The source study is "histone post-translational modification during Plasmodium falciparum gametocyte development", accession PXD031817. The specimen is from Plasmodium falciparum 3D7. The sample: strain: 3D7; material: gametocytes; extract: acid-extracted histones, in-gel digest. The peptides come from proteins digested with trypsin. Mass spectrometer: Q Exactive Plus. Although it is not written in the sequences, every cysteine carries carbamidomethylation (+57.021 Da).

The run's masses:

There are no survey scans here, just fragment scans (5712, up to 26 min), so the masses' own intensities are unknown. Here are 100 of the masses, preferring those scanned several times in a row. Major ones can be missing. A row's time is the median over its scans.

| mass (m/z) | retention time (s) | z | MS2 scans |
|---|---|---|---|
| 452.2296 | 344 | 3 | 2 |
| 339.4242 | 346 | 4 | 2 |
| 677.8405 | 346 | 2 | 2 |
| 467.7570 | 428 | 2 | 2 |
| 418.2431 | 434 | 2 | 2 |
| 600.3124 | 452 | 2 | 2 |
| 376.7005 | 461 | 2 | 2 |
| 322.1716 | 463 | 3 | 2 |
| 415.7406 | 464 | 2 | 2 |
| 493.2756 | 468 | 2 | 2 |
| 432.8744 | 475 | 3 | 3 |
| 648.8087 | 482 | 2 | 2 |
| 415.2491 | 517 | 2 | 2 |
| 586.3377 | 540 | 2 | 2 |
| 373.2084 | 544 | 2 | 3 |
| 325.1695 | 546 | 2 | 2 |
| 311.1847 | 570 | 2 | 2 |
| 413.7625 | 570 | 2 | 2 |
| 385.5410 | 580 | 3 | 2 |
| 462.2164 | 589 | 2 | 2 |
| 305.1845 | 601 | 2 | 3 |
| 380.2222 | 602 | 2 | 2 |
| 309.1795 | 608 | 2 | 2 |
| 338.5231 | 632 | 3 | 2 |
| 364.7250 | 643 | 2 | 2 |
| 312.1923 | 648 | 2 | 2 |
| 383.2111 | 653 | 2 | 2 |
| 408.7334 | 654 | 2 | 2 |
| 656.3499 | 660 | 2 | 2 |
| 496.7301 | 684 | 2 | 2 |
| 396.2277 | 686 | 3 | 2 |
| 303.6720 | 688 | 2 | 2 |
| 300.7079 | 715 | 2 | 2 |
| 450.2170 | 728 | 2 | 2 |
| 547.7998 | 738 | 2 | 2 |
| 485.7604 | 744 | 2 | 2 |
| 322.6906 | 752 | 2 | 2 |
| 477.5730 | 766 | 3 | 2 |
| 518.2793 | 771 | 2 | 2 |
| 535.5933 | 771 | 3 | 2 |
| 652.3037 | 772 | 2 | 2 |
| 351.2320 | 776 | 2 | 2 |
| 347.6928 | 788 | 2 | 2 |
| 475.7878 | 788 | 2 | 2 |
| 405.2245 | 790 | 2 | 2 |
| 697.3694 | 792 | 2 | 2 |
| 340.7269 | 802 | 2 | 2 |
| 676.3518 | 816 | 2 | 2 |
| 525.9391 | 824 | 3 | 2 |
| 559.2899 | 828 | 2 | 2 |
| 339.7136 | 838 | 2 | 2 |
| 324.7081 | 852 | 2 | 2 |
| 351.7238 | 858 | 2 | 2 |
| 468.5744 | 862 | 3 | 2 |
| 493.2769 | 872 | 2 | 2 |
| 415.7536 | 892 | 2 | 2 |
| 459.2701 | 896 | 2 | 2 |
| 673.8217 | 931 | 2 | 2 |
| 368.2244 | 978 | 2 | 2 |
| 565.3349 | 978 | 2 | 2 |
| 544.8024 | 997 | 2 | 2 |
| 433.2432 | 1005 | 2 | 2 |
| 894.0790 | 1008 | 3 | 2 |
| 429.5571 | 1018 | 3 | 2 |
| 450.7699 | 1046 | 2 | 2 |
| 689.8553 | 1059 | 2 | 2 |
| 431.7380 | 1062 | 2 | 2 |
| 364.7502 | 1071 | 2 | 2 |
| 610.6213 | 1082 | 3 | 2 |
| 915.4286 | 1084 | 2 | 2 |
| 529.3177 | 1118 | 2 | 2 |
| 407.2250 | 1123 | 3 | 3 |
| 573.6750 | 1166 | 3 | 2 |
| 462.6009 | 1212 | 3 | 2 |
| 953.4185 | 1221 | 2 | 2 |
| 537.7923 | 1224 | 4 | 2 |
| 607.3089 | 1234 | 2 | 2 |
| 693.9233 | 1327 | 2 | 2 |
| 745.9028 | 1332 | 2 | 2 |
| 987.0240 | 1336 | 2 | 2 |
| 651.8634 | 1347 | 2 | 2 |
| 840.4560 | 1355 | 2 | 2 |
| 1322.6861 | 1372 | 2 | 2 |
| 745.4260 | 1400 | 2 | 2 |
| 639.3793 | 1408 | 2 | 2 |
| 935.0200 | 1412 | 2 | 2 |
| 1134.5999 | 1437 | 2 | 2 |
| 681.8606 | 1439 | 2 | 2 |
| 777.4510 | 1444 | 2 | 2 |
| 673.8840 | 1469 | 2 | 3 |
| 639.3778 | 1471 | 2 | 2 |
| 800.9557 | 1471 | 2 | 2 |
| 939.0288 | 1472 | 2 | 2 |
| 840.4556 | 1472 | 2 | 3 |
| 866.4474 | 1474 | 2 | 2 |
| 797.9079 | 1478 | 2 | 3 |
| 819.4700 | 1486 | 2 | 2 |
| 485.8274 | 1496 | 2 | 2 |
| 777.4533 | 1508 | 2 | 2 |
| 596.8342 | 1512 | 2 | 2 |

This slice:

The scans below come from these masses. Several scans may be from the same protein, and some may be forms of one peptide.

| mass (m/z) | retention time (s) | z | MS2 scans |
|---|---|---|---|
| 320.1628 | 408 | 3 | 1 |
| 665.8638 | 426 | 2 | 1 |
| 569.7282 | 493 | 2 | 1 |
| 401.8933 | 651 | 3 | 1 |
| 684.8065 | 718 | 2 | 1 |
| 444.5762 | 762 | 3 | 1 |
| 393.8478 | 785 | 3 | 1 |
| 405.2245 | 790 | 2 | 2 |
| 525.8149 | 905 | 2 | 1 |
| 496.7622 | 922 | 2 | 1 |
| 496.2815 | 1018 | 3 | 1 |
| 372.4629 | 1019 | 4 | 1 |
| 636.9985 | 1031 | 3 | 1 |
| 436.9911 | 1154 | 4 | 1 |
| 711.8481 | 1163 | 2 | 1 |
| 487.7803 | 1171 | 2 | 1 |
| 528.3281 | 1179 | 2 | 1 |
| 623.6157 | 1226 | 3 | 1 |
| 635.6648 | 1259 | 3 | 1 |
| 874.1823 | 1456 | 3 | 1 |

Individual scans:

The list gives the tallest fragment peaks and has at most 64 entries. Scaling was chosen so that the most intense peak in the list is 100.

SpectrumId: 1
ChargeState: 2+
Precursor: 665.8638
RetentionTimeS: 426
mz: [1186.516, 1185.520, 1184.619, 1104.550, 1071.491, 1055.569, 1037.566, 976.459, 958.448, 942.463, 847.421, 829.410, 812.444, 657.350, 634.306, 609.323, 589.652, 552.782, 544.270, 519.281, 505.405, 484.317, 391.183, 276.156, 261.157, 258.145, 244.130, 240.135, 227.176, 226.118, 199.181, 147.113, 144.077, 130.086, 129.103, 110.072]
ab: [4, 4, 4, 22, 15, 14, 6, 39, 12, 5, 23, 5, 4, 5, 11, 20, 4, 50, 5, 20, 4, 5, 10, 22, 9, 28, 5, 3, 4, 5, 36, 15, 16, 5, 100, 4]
What it could be: {"LLKENVDKDEK": "very high"}
Source protein: 60S ribosomal protein L23 (PF3D7_1323400, Q8IE82)
Labelled peaks: y1-H2O 129.103, y1-NH3 130.086, y1 147.113, a2 199.181, b2 227.176, int(DK) 244.130, y2-H2O 258.145, y2 276.156, y3 391.183, b4 484.317, y4 519.281, y9-NH3²⁺ 544.270, y9²⁺ 552.782, y10²⁺ 609.323, y5 634.306, prec-NH3²⁺ 657.350, b7 812.444, y7-H2O 829.410, y7 847.421, y8-H2O 958.448, y8 976.459, b9-H2O 1037.566, b9 1055.569, y9 1104.550, b10 1184.619

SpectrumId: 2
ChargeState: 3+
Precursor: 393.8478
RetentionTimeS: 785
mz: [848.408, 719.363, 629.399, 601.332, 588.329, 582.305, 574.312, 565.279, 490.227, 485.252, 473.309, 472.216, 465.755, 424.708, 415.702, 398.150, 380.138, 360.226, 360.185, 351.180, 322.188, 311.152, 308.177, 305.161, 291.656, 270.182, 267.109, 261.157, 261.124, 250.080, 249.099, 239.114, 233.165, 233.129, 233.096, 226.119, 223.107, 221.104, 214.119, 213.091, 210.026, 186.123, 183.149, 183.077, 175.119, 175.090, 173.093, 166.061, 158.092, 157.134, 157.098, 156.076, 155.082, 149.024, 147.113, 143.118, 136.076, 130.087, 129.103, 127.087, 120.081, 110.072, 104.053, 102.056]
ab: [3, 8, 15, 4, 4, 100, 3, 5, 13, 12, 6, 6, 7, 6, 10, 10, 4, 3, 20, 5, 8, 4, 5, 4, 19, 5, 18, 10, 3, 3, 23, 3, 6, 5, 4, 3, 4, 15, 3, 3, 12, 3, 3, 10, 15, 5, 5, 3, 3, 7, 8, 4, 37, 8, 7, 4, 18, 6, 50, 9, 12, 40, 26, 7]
What it could be: {"EAMEHPYFR": "very high"}
Source protein: non-specific serine/threonine protein kinase (PF3D7_1108400, Q8IIR9)
Labelled peaks: a1 102.056, immonium M 104.053, immonium H 110.072, immonium F 120.081, immonium Y 136.076, y1-NH3 158.092, a2 173.093, y1 175.119, b2-H2O 183.077, int(PY-CO) 233.129, int(EH-CO) 239.114, int(EH-H2O) 249.099, int(PY) 261.124, int(EH) 267.109, y4²⁺ 291.656, y2-NH3 305.161, y2 322.188, y5²⁺ 360.185, int(MEH-H2O) 380.138, int(MEH) 398.150, y6-H2O²⁺ 415.702, y6²⁺ 424.708, y3 485.252, y7²⁺ 490.227, y4-NH3 565.279, y4 582.305, y5 719.363, y6 848.408
Likely interfering peptide: GVGVLVNK [z=2] - y1 147.113, b2 157.098, b3 214.119, y2 261.157, y3 360.226, y4 473.309, y6 629.399

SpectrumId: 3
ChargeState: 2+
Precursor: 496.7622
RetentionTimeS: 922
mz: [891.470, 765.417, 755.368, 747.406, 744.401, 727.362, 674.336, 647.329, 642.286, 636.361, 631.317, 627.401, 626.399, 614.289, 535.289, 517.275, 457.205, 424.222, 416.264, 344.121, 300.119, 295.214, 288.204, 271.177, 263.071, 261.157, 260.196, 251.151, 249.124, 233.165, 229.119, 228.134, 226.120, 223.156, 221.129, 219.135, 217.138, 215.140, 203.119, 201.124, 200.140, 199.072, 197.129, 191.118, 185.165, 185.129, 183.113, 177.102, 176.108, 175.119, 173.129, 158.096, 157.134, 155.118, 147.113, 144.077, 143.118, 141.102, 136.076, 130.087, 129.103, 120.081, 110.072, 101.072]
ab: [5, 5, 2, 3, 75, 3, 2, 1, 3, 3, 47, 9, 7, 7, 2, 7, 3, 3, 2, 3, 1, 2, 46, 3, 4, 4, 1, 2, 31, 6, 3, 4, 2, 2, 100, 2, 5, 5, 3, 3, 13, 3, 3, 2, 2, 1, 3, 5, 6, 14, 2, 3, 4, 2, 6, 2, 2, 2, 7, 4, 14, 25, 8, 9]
What it could be: {"TFINNDIR": "very high"}
Source protein: Citrate synthase (PF3D7_1022500, Q8I6U7)
Labelled peaks: immonium F 120.081, y1 175.119, int(IN-CO) 200.140, int(DI-CO) 201.124, a2 221.129, int(IN) 228.134, int(DI) 229.119, b2 249.124, y2-NH3 271.177, y2 288.204, int(NND) 344.121, int(INND) 457.205, y4 517.275, y5-NH3 614.289, y5 631.317, y6 744.401, y7 891.470

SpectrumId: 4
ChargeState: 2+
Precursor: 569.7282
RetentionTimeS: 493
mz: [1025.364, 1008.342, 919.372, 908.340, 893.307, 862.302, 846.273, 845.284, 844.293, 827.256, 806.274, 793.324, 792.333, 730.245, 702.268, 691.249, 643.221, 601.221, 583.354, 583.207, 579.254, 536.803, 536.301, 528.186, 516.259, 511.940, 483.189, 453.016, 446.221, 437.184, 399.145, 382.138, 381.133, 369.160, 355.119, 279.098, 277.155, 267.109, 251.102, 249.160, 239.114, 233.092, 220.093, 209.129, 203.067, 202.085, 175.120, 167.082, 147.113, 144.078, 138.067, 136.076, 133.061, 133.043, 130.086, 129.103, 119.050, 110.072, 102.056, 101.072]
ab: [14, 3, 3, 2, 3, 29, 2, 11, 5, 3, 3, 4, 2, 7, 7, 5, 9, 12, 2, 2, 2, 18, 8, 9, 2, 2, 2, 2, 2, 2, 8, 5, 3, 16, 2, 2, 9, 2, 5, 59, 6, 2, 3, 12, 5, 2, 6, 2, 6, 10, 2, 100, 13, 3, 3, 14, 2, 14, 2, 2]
What it could be: {"LYCTHEDSN": "very high"}
Source protein: Eukaryotic translation initiation factor 3 subunit D (PF3D7_1007900, Q8IJW4)
Labelled peaks: immonium E 102.056, immonium H 110.072, immonium C(cam) 133.043, y1 133.061, immonium Y 136.076, y2-H2O 202.085, y2-NH3 203.067, y2 220.093, int(TH) 239.114, a2 249.160, int(HE) 267.109, b2 277.155, int(CTH-H2O) 381.133, int(HED) 382.138, int(CTH) 399.145, b3 437.184, int(CTHE) 528.186, y5-H2O 583.207, y5 601.221, y6 702.268, y7-H2O 844.293, y7 862.302, y8-NH3 1008.342, y8 1025.364

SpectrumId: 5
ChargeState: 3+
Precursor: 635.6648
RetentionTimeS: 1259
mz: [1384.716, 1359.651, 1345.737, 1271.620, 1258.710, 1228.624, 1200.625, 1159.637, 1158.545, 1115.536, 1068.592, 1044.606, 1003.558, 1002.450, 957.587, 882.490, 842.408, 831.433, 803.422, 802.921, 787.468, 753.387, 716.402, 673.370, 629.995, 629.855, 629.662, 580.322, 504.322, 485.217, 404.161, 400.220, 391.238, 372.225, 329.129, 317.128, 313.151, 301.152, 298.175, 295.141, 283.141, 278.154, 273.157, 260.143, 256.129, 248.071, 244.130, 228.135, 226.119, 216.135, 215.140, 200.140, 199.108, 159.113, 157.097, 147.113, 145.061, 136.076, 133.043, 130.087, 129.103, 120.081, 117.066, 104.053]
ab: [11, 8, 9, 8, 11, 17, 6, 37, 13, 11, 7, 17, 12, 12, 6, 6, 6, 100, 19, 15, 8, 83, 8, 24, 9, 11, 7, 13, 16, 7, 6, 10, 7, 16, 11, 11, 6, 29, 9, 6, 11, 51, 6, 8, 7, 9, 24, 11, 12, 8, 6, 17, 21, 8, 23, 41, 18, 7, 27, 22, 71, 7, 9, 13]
What it could be: {"SGVGVCSVGVMRPDLIMK": "very high"}
Source protein: V-type proton ATPase proteolipid subunit (PF3D7_0519200, Q8I3R7)
Labelled peaks: immonium M 104.053, a2 117.066, y1-H2O 129.103, y1-NH3 130.087, immonium C(cam) 133.043, b2 145.061, y1 147.113, int(GV) 157.097, a3 216.135, b3-H2O 226.119, b3 244.130, int(CS) 248.071, y2-H2O 260.143, a4 273.157, y2 278.154, b4-H2O 283.141, b4 301.152, int(GVC) 317.128, a5 372.225, y3 391.238, b5 400.220, int(GVCS) 404.161, y4 504.322, y10²⁺ 580.322, prec-H2O³⁺ 629.662, y11²⁺ 629.855, prec-NH3³⁺ 629.995, y12²⁺ 673.370, y6 716.402, y13²⁺ 753.387, y14²⁺ 802.921, y14²⁺+i 803.422, y15²⁺ 831.433, y10 1159.637, y11 1258.710, y12 1345.737

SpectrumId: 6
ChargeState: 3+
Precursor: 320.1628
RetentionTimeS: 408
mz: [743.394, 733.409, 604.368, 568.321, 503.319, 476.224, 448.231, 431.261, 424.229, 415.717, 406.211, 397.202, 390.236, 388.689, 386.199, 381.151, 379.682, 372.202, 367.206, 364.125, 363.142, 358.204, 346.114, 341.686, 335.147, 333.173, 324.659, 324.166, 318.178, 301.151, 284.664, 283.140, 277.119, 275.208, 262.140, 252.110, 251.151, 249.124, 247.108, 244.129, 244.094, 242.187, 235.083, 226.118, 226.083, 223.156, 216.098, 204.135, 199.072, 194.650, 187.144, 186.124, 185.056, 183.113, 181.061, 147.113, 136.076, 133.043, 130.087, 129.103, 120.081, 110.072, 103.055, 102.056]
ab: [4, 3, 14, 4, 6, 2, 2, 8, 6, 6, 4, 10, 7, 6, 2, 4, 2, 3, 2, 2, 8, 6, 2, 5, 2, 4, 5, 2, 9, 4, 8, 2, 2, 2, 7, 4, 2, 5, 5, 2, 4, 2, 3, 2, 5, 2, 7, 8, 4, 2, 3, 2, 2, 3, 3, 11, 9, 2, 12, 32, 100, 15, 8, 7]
What it could be: {"FENHINGK": "very high"}
Source protein: U1 snRNP-associated protein, putative (PF3D7_1452700, Q8IKU9)
Labelled peaks: immonium E 102.056, immonium H 110.072, immonium F 120.081, y1-H2O 129.103, y1-NH3 130.087, y1 147.113, y2-H2O 186.124, y2 204.135, int(EN-CO) 216.098, int(HI-CO) 223.156, int(EN-H2O) 226.083, int(EN) 244.094, a2 249.124, int(HI) 251.151, int(NH) 252.110, b2 277.119, y5²⁺ 284.664, y3-NH3 301.151, y3 318.178, y6-NH3²⁺ 333.173, y6²⁺ 341.686, int(ENH-H2O) 363.142, int(ENH) 381.151, y7-H2O²⁺ 397.202, y7²⁺ 406.211, y4 431.261, y5 568.321
Likely interfering peptide: LNETIKDK [z=3] - y2 262.140, y3 390.236, y4 503.319, y5 604.368, y6 733.409

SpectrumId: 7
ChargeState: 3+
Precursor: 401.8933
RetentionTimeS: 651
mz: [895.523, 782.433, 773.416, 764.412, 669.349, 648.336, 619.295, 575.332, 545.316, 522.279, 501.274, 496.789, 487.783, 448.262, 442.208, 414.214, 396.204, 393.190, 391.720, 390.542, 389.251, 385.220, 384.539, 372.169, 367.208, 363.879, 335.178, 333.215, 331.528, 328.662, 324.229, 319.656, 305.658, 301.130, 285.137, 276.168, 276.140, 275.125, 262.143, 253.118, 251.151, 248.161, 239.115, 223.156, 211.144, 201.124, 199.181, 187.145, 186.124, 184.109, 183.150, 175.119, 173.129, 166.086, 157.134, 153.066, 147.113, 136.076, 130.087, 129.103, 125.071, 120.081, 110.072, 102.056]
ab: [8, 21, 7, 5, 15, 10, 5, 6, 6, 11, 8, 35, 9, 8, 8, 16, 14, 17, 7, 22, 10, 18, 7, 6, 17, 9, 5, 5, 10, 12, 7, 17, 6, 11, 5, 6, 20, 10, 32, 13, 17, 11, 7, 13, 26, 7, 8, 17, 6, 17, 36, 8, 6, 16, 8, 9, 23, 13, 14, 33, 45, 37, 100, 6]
What it could be: {"NPPLLFHHTK": "very high"}
Source protein: Eukaryotic translation initiation factor 3 subunit D (PF3D7_1007900, Q8IJW4)
Labelled peaks: immonium H 110.072, immonium F 120.081, y1-H2O 129.103, y1-NH3 130.087, y1 147.113, a2 184.109, y2 248.161, int(PLL) 324.229, y8³⁺ 331.528, y5²⁺ 335.178, y9³⁺ 363.879, y3-H2O 367.208, y3 385.220, y6²⁺ 391.720, y7²⁺ 448.262, y8-H2O²⁺ 487.783, y8²⁺ 496.789, y4 522.279, y9²⁺ 545.316, y5 669.349, y6 782.433, y7 895.523

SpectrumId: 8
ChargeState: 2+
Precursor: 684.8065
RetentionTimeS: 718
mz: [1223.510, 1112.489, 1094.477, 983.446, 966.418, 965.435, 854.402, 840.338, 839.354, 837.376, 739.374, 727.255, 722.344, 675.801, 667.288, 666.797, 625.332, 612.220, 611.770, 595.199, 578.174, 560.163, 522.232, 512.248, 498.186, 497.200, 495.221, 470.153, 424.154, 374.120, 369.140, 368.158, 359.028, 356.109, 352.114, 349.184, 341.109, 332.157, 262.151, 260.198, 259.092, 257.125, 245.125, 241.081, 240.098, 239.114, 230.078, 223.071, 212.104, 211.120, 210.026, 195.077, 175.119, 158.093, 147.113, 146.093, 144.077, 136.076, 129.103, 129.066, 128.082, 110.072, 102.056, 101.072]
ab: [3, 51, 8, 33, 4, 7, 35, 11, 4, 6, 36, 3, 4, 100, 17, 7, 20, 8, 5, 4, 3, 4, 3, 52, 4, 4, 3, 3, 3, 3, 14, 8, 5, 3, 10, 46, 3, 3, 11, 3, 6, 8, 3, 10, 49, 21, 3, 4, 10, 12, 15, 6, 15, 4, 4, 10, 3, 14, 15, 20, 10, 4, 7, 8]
What it could be: {"QQEEDNLYSSR": "very high"}
Source protein: Eukaryotic translation initiation factor 3 subunit D (PF3D7_1007900, Q8IJW4)
Labelled peaks: a1 101.072, immonium E 102.056, immonium Y 136.076, y1-NH3 158.093, y1 175.119, int(DN) 230.078, b2-H2O 239.114, b2-NH3 240.098, int(EE-H2O) 241.081, y2-NH3 245.125, b2 257.125, int(EE) 259.092, y2 262.151, y3-NH3 332.157, y3 349.184, int(EED-H2O) 356.109, b3-H2O 368.158, b3-NH3 369.140, int(EED) 374.120, y4-NH3 495.221, b4-H2O 497.200, b4-NH3 498.186, y4 512.248, y10-H2O²⁺ 611.770, y5 625.332, prec-H2O²⁺ 675.801, y6-NH3 722.344, b6-NH3 727.255, y6 739.374, y7-NH3 837.376, b7-H2O 839.354, b7-NH3 840.338, y7 854.402, y8-H2O 965.435, y8-NH3 966.418, y8 983.446, y9-H2O 1094.477, y9 1112.489, y10-NH3 1223.510

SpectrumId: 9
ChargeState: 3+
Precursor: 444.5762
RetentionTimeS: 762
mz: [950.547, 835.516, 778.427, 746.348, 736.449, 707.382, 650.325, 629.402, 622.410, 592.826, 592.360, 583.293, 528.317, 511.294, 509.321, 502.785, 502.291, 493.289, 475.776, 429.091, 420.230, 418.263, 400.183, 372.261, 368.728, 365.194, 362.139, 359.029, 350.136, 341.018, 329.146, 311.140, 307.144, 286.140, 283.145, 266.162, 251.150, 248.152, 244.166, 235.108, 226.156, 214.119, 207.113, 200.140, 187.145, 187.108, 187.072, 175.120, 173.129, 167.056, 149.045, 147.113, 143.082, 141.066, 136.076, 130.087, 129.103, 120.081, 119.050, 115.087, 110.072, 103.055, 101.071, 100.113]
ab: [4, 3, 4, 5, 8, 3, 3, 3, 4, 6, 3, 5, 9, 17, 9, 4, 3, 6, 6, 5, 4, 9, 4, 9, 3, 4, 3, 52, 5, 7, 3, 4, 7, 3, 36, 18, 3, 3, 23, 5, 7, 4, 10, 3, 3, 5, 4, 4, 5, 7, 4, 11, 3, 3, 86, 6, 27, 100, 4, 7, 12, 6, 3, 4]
What it could be: {"FYADVNIHKPK": "very high"}
Source protein: non-specific serine/threonine protein kinase (PF3D7_1108400, Q8IIR9)
Labelled peaks: immonium H 110.072, immonium F 120.081, y1-H2O 129.103, y1-NH3 130.087, immonium Y 136.076, y1 147.113, int(AD) 187.072, int(YA-CO) 207.113, int(VN) 214.119, y2-H2O 226.156, int(YA) 235.108, y2 244.166, int(IH) 251.150, int(HK) 266.162, a2 283.145, int(ADV) 286.140, b2 311.140, int(DVN) 329.146, int(YAD) 350.136, int(NIH) 365.194, y6²⁺ 368.728, y3 372.261, int(ADVN) 400.183, y7²⁺ 418.263, y8²⁺ 475.776, int(NIHK) 493.289, y9-H2O²⁺ 502.291, y9-NH3²⁺ 502.785, y4 509.321, y9²⁺ 511.294, y10²⁺ 592.826, y5 622.410, y6 736.449, y7 835.516, y8 950.547

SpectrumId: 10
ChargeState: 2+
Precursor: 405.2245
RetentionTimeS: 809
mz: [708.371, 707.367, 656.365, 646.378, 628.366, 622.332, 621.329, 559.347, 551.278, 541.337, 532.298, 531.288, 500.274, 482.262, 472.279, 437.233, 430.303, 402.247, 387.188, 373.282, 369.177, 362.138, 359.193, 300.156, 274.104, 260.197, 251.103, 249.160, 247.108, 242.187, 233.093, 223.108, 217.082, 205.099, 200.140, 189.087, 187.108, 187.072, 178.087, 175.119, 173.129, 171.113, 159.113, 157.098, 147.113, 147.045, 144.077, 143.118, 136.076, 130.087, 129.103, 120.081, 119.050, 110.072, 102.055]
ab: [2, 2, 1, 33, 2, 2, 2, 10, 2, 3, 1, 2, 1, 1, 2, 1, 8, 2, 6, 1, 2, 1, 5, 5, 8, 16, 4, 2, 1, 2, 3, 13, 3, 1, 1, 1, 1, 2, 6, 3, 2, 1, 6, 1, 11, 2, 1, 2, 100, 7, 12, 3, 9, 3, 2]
What it could be: {"YSEGILK": "very high"}
Source protein: Citrate synthase (PF3D7_1022500, Q8I6U7)
Labelled peaks: immonium E 102.055, y1-H2O 129.103, y1-NH3 130.087, immonium Y 136.076, int(GI-CO) 143.118, y1 147.113, int(GI) 171.113, int(EG) 187.072, int(SE-CO) 189.087, int(SE) 217.082, a2 223.108, b2-H2O 233.093, y2-H2O 242.187, b2 251.103, y2 260.197, int(SEG) 274.104, int(EGI) 300.156, b3-H2O 362.138, y3 373.282, int(SEGI) 387.188, y4 430.303, y5-H2O 541.337, y5 559.347, y6-H2O 628.366, y6 646.378

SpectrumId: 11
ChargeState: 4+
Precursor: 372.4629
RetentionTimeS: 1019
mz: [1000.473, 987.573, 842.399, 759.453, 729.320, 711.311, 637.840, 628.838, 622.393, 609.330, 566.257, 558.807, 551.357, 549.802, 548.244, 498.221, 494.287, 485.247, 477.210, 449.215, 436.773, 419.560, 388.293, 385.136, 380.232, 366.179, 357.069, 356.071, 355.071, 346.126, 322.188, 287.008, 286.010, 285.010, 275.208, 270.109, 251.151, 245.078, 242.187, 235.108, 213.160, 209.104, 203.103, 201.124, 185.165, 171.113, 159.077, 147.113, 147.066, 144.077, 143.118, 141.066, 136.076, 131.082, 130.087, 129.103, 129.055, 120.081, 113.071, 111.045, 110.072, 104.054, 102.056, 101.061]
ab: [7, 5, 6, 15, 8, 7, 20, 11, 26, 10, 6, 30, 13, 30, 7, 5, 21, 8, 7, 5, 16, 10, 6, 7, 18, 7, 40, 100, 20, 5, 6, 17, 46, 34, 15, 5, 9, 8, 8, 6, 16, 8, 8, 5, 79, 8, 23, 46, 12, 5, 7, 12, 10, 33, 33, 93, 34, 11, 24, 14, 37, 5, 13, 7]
What it could be: {"VLGTEDLHAYLKK": "very high"}
Source protein: non-specific serine/threonine protein kinase (PF3D7_1108400, Q8IIR9)
Labelled peaks: immonium E 102.056, immonium H 110.072, y1-H2O 129.103, y1-NH3 130.087, immonium Y 136.076, y1 147.113, a2 185.165, b2 213.160, a3 242.187, y2 275.208, int(LHA) 322.188, int(TED) 346.126, int(DLH) 366.179, y6²⁺ 380.232, y3 388.293, y7²⁺ 436.773, y8²⁺ 494.287, y9-H2O²⁺ 549.802, y4 551.357, y9²⁺ 558.807, y10²⁺ 609.330, y5 622.393, y11-H2O²⁺ 628.838, y11²⁺ 637.840, y6 759.453, y8 987.573

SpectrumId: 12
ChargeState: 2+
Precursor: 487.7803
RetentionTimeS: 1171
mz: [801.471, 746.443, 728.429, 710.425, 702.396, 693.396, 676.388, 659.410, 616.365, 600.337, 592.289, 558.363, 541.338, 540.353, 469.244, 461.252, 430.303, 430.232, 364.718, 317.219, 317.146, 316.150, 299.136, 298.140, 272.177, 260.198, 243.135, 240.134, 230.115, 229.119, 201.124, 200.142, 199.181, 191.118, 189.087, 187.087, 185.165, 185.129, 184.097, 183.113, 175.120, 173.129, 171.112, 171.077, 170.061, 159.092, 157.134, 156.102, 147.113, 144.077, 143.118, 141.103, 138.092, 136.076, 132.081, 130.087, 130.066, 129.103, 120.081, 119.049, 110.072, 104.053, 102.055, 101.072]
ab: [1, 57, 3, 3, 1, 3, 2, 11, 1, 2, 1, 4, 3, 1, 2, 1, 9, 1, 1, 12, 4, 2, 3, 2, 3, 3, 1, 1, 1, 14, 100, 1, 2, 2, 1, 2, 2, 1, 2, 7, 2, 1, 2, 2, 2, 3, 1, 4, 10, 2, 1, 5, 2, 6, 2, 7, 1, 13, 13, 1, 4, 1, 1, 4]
What it could be: {"DLSTQIGLK": "very high"}
Source protein: Eukaryotic translation initiation factor 3 subunit D (PF3D7_1007900, Q8IJW4)
Labelled peaks: immonium Q 101.072, y1-H2O 129.103, y1-NH3 130.087, int(IG-CO) 143.118, y1 147.113, int(ST-H2O) 171.077, int(IG) 171.112, int(ST) 189.087, a2 201.124, b2 229.119, int(TQ) 230.115, y2 260.198, b3-H2O 298.140, int(STQ-H2O) 299.136, b3 316.150, int(STQ) 317.146, y3 317.219, y7-H2O²⁺ 364.718, int(LSTQ) 430.232, y4 430.303, y5-NH3 541.338, y5 558.363, y6 659.410, y7-H2O 728.429, y7 746.443

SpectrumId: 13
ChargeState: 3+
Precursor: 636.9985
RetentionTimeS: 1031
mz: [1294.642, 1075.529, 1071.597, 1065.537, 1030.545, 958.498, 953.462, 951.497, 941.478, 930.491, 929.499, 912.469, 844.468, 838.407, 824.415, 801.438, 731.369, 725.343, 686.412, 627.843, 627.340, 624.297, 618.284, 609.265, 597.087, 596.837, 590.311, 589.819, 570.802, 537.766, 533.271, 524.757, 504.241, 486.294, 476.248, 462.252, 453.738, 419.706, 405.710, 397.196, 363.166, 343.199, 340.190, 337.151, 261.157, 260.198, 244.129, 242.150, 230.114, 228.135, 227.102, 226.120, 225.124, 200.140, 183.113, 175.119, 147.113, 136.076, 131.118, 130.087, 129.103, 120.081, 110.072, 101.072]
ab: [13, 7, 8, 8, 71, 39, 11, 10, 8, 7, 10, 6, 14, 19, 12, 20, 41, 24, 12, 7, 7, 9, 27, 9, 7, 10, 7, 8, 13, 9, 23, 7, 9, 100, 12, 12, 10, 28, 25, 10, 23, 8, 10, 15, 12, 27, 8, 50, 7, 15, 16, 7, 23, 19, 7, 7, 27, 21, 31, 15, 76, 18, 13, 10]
What it could be: {"TKEDHNLINILNNENK": "very high"}
Source protein: Eukaryotic translation initiation factor 3 subunit D (PF3D7_1007900, Q8IJW4)
Labelled peaks: immonium H 110.072, y1-H2O 129.103, y1-NH3 130.087, y1 147.113, y2-NH3 244.129, y2 261.157, b6²⁺ 363.166, b7²⁺ 419.706, b8²⁺ 476.248, y4 504.241, b9-NH3²⁺ 524.757, b9²⁺ 533.271, b10²⁺ 589.819, y5 618.284, y6 731.369, b7 838.407, y8-NH3 941.478, b8 951.497, y8 958.498, b9 1065.537, y9 1071.597
Likely interfering peptide: SGVDEKPMIEVTYQGEK [z=3] - y5 624.297, y6 725.343, y7 824.415, y8 953.462, y11 1294.642

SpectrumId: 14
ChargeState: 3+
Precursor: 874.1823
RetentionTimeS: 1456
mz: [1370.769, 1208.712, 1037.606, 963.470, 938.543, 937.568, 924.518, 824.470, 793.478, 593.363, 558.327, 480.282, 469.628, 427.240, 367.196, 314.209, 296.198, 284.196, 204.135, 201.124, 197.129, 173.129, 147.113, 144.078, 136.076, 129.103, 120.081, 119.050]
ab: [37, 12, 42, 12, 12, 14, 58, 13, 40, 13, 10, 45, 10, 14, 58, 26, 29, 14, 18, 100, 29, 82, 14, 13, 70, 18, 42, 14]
What it could be: {"SILPVVMAGVLGIYGIIMSILIYGK": "high"}
Source protein: V-type proton ATPase proteolipid subunit (PF3D7_0519200, Q8I3R7)
Labelled peaks: y1-H2O 129.103, immonium Y 136.076, y1 147.113, a2 173.129, int(PV) 197.129, b2 201.124, y2 204.135, int(LGI) 284.196, b3-H2O 296.198, b3 314.209, y3 367.196, int(PVVM) 427.240, y4 480.282, y5 593.363, y7 793.478, y8 924.518, y9 1037.606, y12 1370.769

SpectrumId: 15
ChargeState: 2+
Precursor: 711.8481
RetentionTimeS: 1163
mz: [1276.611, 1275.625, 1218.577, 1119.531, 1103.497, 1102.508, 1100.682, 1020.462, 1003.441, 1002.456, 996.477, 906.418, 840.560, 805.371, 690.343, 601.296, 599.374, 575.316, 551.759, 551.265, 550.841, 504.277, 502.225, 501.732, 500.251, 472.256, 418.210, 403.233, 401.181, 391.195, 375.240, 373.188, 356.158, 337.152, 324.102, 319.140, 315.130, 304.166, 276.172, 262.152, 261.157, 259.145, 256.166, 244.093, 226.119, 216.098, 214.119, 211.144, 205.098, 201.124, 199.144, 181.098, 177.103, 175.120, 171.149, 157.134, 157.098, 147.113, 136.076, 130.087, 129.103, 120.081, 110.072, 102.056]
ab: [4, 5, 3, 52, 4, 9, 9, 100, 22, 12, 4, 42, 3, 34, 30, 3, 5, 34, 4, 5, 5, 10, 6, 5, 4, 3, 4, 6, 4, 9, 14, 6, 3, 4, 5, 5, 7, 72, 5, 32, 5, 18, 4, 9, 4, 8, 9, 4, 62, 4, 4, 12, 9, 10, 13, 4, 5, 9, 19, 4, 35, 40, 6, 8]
What it could be: {"FGVVNTDDALESR": "very high"}
Source protein: SAP domain-containing protein, putative (PF3D7_0912500, C0H535)
Labelled peaks: immonium E 102.056, immonium F 120.081, int(GV-CO) 129.103, int(GV) 157.098, int(VV-CO) 171.149, y1 175.120, a2 177.103, int(VV) 199.144, b2 205.098, int(VN) 214.119, int(NT) 216.098, int(GVV) 256.166, y2 262.152, a3 276.172, b3 304.166, a4 375.240, y3 391.195, b4 403.233, b5-NH3 500.251, y9-H2O²⁺ 501.732, y9-NH3²⁺ 502.225, y4 504.277, y10-H2O²⁺ 551.265, y10-NH3²⁺ 551.759, y5 575.316, b6-NH3 601.296, y6 690.343, y7 805.371, y8 906.418, y9-H2O 1002.456, y9-NH3 1003.441, y9 1020.462, y10-NH3 1102.508, y10 1119.531, y12 1275.625

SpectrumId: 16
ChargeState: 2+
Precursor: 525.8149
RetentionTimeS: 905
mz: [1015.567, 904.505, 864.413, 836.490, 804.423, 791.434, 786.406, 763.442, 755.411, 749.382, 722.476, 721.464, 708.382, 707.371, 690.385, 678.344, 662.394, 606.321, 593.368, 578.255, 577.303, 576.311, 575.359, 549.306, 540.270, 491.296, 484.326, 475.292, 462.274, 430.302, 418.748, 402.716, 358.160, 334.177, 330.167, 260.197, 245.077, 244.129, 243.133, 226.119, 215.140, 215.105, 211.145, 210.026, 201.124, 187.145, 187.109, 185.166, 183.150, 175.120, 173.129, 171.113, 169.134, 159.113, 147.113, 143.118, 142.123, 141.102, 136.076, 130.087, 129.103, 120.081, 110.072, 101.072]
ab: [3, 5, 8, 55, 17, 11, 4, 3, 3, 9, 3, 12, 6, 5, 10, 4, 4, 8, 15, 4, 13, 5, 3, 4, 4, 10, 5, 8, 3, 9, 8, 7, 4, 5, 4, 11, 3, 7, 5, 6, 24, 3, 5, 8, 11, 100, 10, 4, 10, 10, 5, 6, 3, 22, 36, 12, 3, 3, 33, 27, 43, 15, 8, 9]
What it could be: {"TLDKYGLIK": "very high"}
Source protein: 60S ribosomal protein L23 (PF3D7_1323400, Q8IE82)
Labelled peaks: y1-H2O 129.103, y1-NH3 130.087, immonium Y 136.076, int(GL-CO) 143.118, y1 147.113, int(GL) 171.113, a2 187.145, b2 215.140, int(DK) 244.129, y2 260.197, b3 330.167, int(YGL) 334.177, y7²⁺ 418.748, y4 430.302, int(KYGL) 462.274, y8²⁺ 475.292, y5 593.368, b6 678.344, y6 721.464, a7 763.442, b7 791.434, y7 836.490, b8 904.505

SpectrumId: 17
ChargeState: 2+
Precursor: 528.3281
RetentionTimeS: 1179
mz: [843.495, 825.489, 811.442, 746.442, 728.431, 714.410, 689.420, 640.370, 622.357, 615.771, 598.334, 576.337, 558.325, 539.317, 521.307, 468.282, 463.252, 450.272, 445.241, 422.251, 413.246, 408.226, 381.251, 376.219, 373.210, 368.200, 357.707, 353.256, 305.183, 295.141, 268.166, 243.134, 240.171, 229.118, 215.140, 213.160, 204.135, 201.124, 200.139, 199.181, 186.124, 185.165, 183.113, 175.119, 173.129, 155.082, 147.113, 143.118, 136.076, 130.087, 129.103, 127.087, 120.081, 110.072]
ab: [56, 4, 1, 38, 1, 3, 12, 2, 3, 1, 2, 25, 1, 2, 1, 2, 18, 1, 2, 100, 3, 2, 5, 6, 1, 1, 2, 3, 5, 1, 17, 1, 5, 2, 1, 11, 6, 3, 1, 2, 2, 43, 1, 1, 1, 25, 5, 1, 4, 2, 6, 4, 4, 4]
What it could be: {"VIPGILSATGK": "very high"}
Source protein: Citrate synthase (PF3D7_1022500, Q8I6U7)
Labelled peaks: int(PG-CO) 127.087, y1-H2O 129.103, y1-NH3 130.087, y1 147.113, int(PG) 155.082, int(LS-CO) 173.129, int(LS-H2O) 183.113, a2 185.165, y2-H2O 186.124, int(LS) 201.124, y2 204.135, b2 213.160, int(IPG) 268.166, y3 305.183, int(LSAT) 373.210, y4 376.219, int(IPGI) 381.251, y9-H2O²⁺ 413.246, y9²⁺ 422.251, y5-H2O 445.241, y5 463.252, int(PGILS) 468.282, int(PGILSA) 539.317, y6-H2O 558.325, y6 576.337, y7 689.420, y8-H2O 728.431, y8 746.442, y9-H2O 825.489, y9 843.495

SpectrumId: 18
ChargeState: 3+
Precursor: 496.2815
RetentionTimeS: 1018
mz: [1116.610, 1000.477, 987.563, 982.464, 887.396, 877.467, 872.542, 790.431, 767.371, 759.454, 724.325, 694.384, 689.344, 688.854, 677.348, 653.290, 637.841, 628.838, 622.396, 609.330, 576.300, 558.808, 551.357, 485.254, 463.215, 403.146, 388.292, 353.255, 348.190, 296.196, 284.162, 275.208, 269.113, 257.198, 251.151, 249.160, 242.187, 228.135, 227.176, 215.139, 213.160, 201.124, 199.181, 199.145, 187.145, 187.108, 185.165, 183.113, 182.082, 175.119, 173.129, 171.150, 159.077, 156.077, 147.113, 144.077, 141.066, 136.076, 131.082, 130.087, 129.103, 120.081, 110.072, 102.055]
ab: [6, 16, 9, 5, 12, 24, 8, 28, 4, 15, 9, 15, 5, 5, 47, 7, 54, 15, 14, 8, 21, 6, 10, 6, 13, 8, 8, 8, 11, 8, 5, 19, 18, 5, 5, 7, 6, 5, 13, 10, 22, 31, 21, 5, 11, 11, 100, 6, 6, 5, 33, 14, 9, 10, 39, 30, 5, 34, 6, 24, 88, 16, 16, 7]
The same neutral mass as scan 11, at another charge and at about the same time. The peaks in common include scan 11's y3, y4, y5, y6, y8, y9²⁺, y10²⁺ and y11²⁺.
What it could be: {"VLGTEDLHAYLKK": "very high"}
Source protein: non-specific serine/threonine protein kinase (PF3D7_1108400, Q8IIR9)
Labelled peaks: immonium E 102.055, immonium H 110.072, y1-H2O 129.103, y1-NH3 130.087, int(GT-CO) 131.082, immonium Y 136.076, int(GT-H2O) 141.066, y1 147.113, int(GT) 159.077, a2 185.165, b2 213.160, a3 242.187, int(LH) 251.151, y2-H2O 257.198, y2 275.208, int(AYL) 348.190, y3 388.292, int(GTED) 403.146, int(LHAY) 485.254, y4 551.357, y9²⁺ 558.808, y10²⁺ 609.330, y5 622.396, y11-H2O²⁺ 628.838, y11²⁺ 637.841, y12²⁺ 694.384, y6 759.454, y7 872.542, y8 987.563, y9 1116.610

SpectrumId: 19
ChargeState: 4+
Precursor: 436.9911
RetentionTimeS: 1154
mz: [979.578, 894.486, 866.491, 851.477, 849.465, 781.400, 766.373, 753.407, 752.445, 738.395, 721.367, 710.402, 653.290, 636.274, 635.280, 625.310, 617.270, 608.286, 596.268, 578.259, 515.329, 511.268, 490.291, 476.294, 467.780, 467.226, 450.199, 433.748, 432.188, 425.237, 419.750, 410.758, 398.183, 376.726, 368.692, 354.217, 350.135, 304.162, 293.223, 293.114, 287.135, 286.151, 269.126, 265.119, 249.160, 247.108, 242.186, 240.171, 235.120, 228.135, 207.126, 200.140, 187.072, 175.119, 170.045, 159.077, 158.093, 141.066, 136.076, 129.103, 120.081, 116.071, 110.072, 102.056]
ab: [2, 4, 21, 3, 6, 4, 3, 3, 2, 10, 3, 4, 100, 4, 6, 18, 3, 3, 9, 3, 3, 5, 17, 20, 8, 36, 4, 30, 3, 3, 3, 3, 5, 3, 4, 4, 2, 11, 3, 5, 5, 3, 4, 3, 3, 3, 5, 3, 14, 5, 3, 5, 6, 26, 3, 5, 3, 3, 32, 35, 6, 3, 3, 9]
What it could be: {"LKPHYLNILGEYER": "very high"}
Source protein: non-specific serine/threonine protein kinase (PF3D7_1108400, Q8IIR9)
Labelled peaks: immonium E 102.056, immonium H 110.072, immonium Y 136.076, y1-NH3 158.093, int(GE-CO) 159.077, y1 175.119, int(GE) 187.072, int(LN-CO) 200.140, int(PH-CO) 207.126, int(LN) 228.135, int(PH) 235.120, b2 242.186, int(EY-CO) 265.119, y2-H2O 286.151, y2-NH3 287.135, int(EY) 293.114, y2 304.162, int(GEY) 350.135, b6²⁺ 376.726, int(PHY) 398.183, b7-NH3²⁺ 425.237, b7²⁺ 433.748, y3-NH3 450.199, y3 467.226, b4 476.294, b8²⁺ 490.291, int(PHYL) 511.268, y4-H2O 578.259, y4 596.268, int(PHYLN) 625.310, y5-H2O 635.280, y5 653.290, int(PHYLNI) 738.395, b6 752.445, y6 766.373, b7-NH3 849.465, b7 866.491, b8 979.578

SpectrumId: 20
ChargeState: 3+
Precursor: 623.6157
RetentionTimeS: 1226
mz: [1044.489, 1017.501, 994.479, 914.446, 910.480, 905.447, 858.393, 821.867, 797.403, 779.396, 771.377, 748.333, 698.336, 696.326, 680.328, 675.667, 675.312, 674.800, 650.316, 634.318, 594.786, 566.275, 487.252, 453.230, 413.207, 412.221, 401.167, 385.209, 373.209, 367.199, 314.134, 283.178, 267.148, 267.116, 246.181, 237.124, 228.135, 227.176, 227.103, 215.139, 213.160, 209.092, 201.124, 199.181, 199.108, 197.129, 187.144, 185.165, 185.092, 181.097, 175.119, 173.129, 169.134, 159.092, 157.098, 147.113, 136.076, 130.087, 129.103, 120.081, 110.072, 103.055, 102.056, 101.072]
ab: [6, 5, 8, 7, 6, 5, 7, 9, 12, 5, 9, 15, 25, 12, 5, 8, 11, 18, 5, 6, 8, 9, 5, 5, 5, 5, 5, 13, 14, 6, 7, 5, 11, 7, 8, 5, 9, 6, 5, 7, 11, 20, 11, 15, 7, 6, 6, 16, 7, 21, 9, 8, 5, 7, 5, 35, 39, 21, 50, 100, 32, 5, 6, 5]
What it could be: {"EPFFCGHDNYDQLVK": "very high"}
Source protein: non-specific serine/threonine protein kinase (PF3D7_1108400, Q8IIR9)
Labelled peaks: immonium Q 101.072, a1 102.056, immonium H 110.072, immonium F 120.081, y1-H2O 129.103, y1-NH3 130.087, immonium Y 136.076, y1 147.113, int(LV-CO) 185.165, a2 199.108, b2-H2O 209.092, int(LV) 213.160, b2 227.103, y2 246.181, y9²⁺ 566.275, y10²⁺ 594.786, y11²⁺ 674.800, y12²⁺ 748.333, y13²⁺ 821.867, y8 994.479

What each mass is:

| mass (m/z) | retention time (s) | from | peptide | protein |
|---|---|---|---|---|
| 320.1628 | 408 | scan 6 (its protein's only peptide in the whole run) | FENHINGK | U1 snRNP-associated protein, putative (Q8IKU9) (rests on one peptide) |
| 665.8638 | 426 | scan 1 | LLKENVDKDEK | 60S ribosomal protein L23 (Q8IE82) |
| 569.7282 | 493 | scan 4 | LYCTHEDSN | Eukaryotic translation initiation factor 3 subunit D (Q8IJW4) |
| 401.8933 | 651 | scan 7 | NPPLLFHHTK | Eukaryotic translation initiation factor 3 subunit D (Q8IJW4) |
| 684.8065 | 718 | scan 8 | QQEEDNLYSSR | Eukaryotic translation initiation factor 3 subunit D (Q8IJW4) |
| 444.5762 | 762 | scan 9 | FYADVNIHKPK | non-specific serine/threonine protein kinase (Q8IIR9) |
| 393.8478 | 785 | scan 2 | EAMEHPYFR | non-specific serine/threonine protein kinase (Q8IIR9) |
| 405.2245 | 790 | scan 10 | YSEGILK | Citrate synthase (Q8I6U7) |
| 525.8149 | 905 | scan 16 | TLDKYGLIK | 60S ribosomal protein L23 (Q8IE82) |
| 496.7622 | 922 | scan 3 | TFINNDIR | Citrate synthase (Q8I6U7) |
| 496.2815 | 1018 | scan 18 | VLGTEDLHAYLKK | non-specific serine/threonine protein kinase (Q8IIR9) |
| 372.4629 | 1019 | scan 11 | VLGTEDLHAYLKK | non-specific serine/threonine protein kinase (Q8IIR9) |
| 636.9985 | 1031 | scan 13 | TKEDHNLINILNNENK | Eukaryotic translation initiation factor 3 subunit D (Q8IJW4) |
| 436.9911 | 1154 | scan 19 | LKPHYLNILGEYER | non-specific serine/threonine protein kinase (Q8IIR9) |
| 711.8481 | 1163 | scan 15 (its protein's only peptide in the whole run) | FGVVNTDDALESR | SAP domain-containing protein, putative (C0H535) (rests on one peptide) |
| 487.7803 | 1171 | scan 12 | DLSTQIGLK | Eukaryotic translation initiation factor 3 subunit D (Q8IJW4) |
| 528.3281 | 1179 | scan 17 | VIPGILSATGK | Citrate synthase (Q8I6U7) |
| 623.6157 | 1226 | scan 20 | EPFFCGHDNYDQLVK | non-specific serine/threonine protein kinase (Q8IIR9) |
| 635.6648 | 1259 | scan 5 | SGVGVCSVGVMRPDLIMK | V-type proton ATPase proteolipid subunit (Q8I3R7) |
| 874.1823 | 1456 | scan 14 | SILPVVMAGVLGIYGIIMSILIYGK | V-type proton ATPase proteolipid subunit (Q8I3R7) |

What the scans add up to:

- Scans 1 and 16: 2 peptides of 60S ribosomal protein L23 (PF3D7_1323400, Q8IE82). These scans cover residues 59-69 and 104-112 of its 190 residues.
- Scans 2, 9, 11, 18, 19 and 20: 5 peptides of non-specific serine/threonine protein kinase (PF3D7_1108400, Q8IIR9). These scans cover residues 15-25, 234-248, 252-264, 269-282 and 321-329 of its 335 residues.
- Scans 3, 10 and 17: 3 peptides of Citrate synthase (PF3D7_1022500, Q8I6U7). These scans cover residues 271-277, 306-313 and 474-484 of its 563 residues.
- Scans 4, 7, 8, 12 and 13: 5 peptides of Eukaryotic translation initiation factor 3 subunit D (PF3D7_1007900, Q8IJW4). These scans cover residues 115-125, 209-218, 227-242, 491-499 and 535-543 of its 543 residues.
- Scans 5 and 14: 2 peptides of V-type proton ATPase proteolipid subunit (PF3D7_0519200, Q8I3R7). These scans cover residues 34-76 of its 165 residues.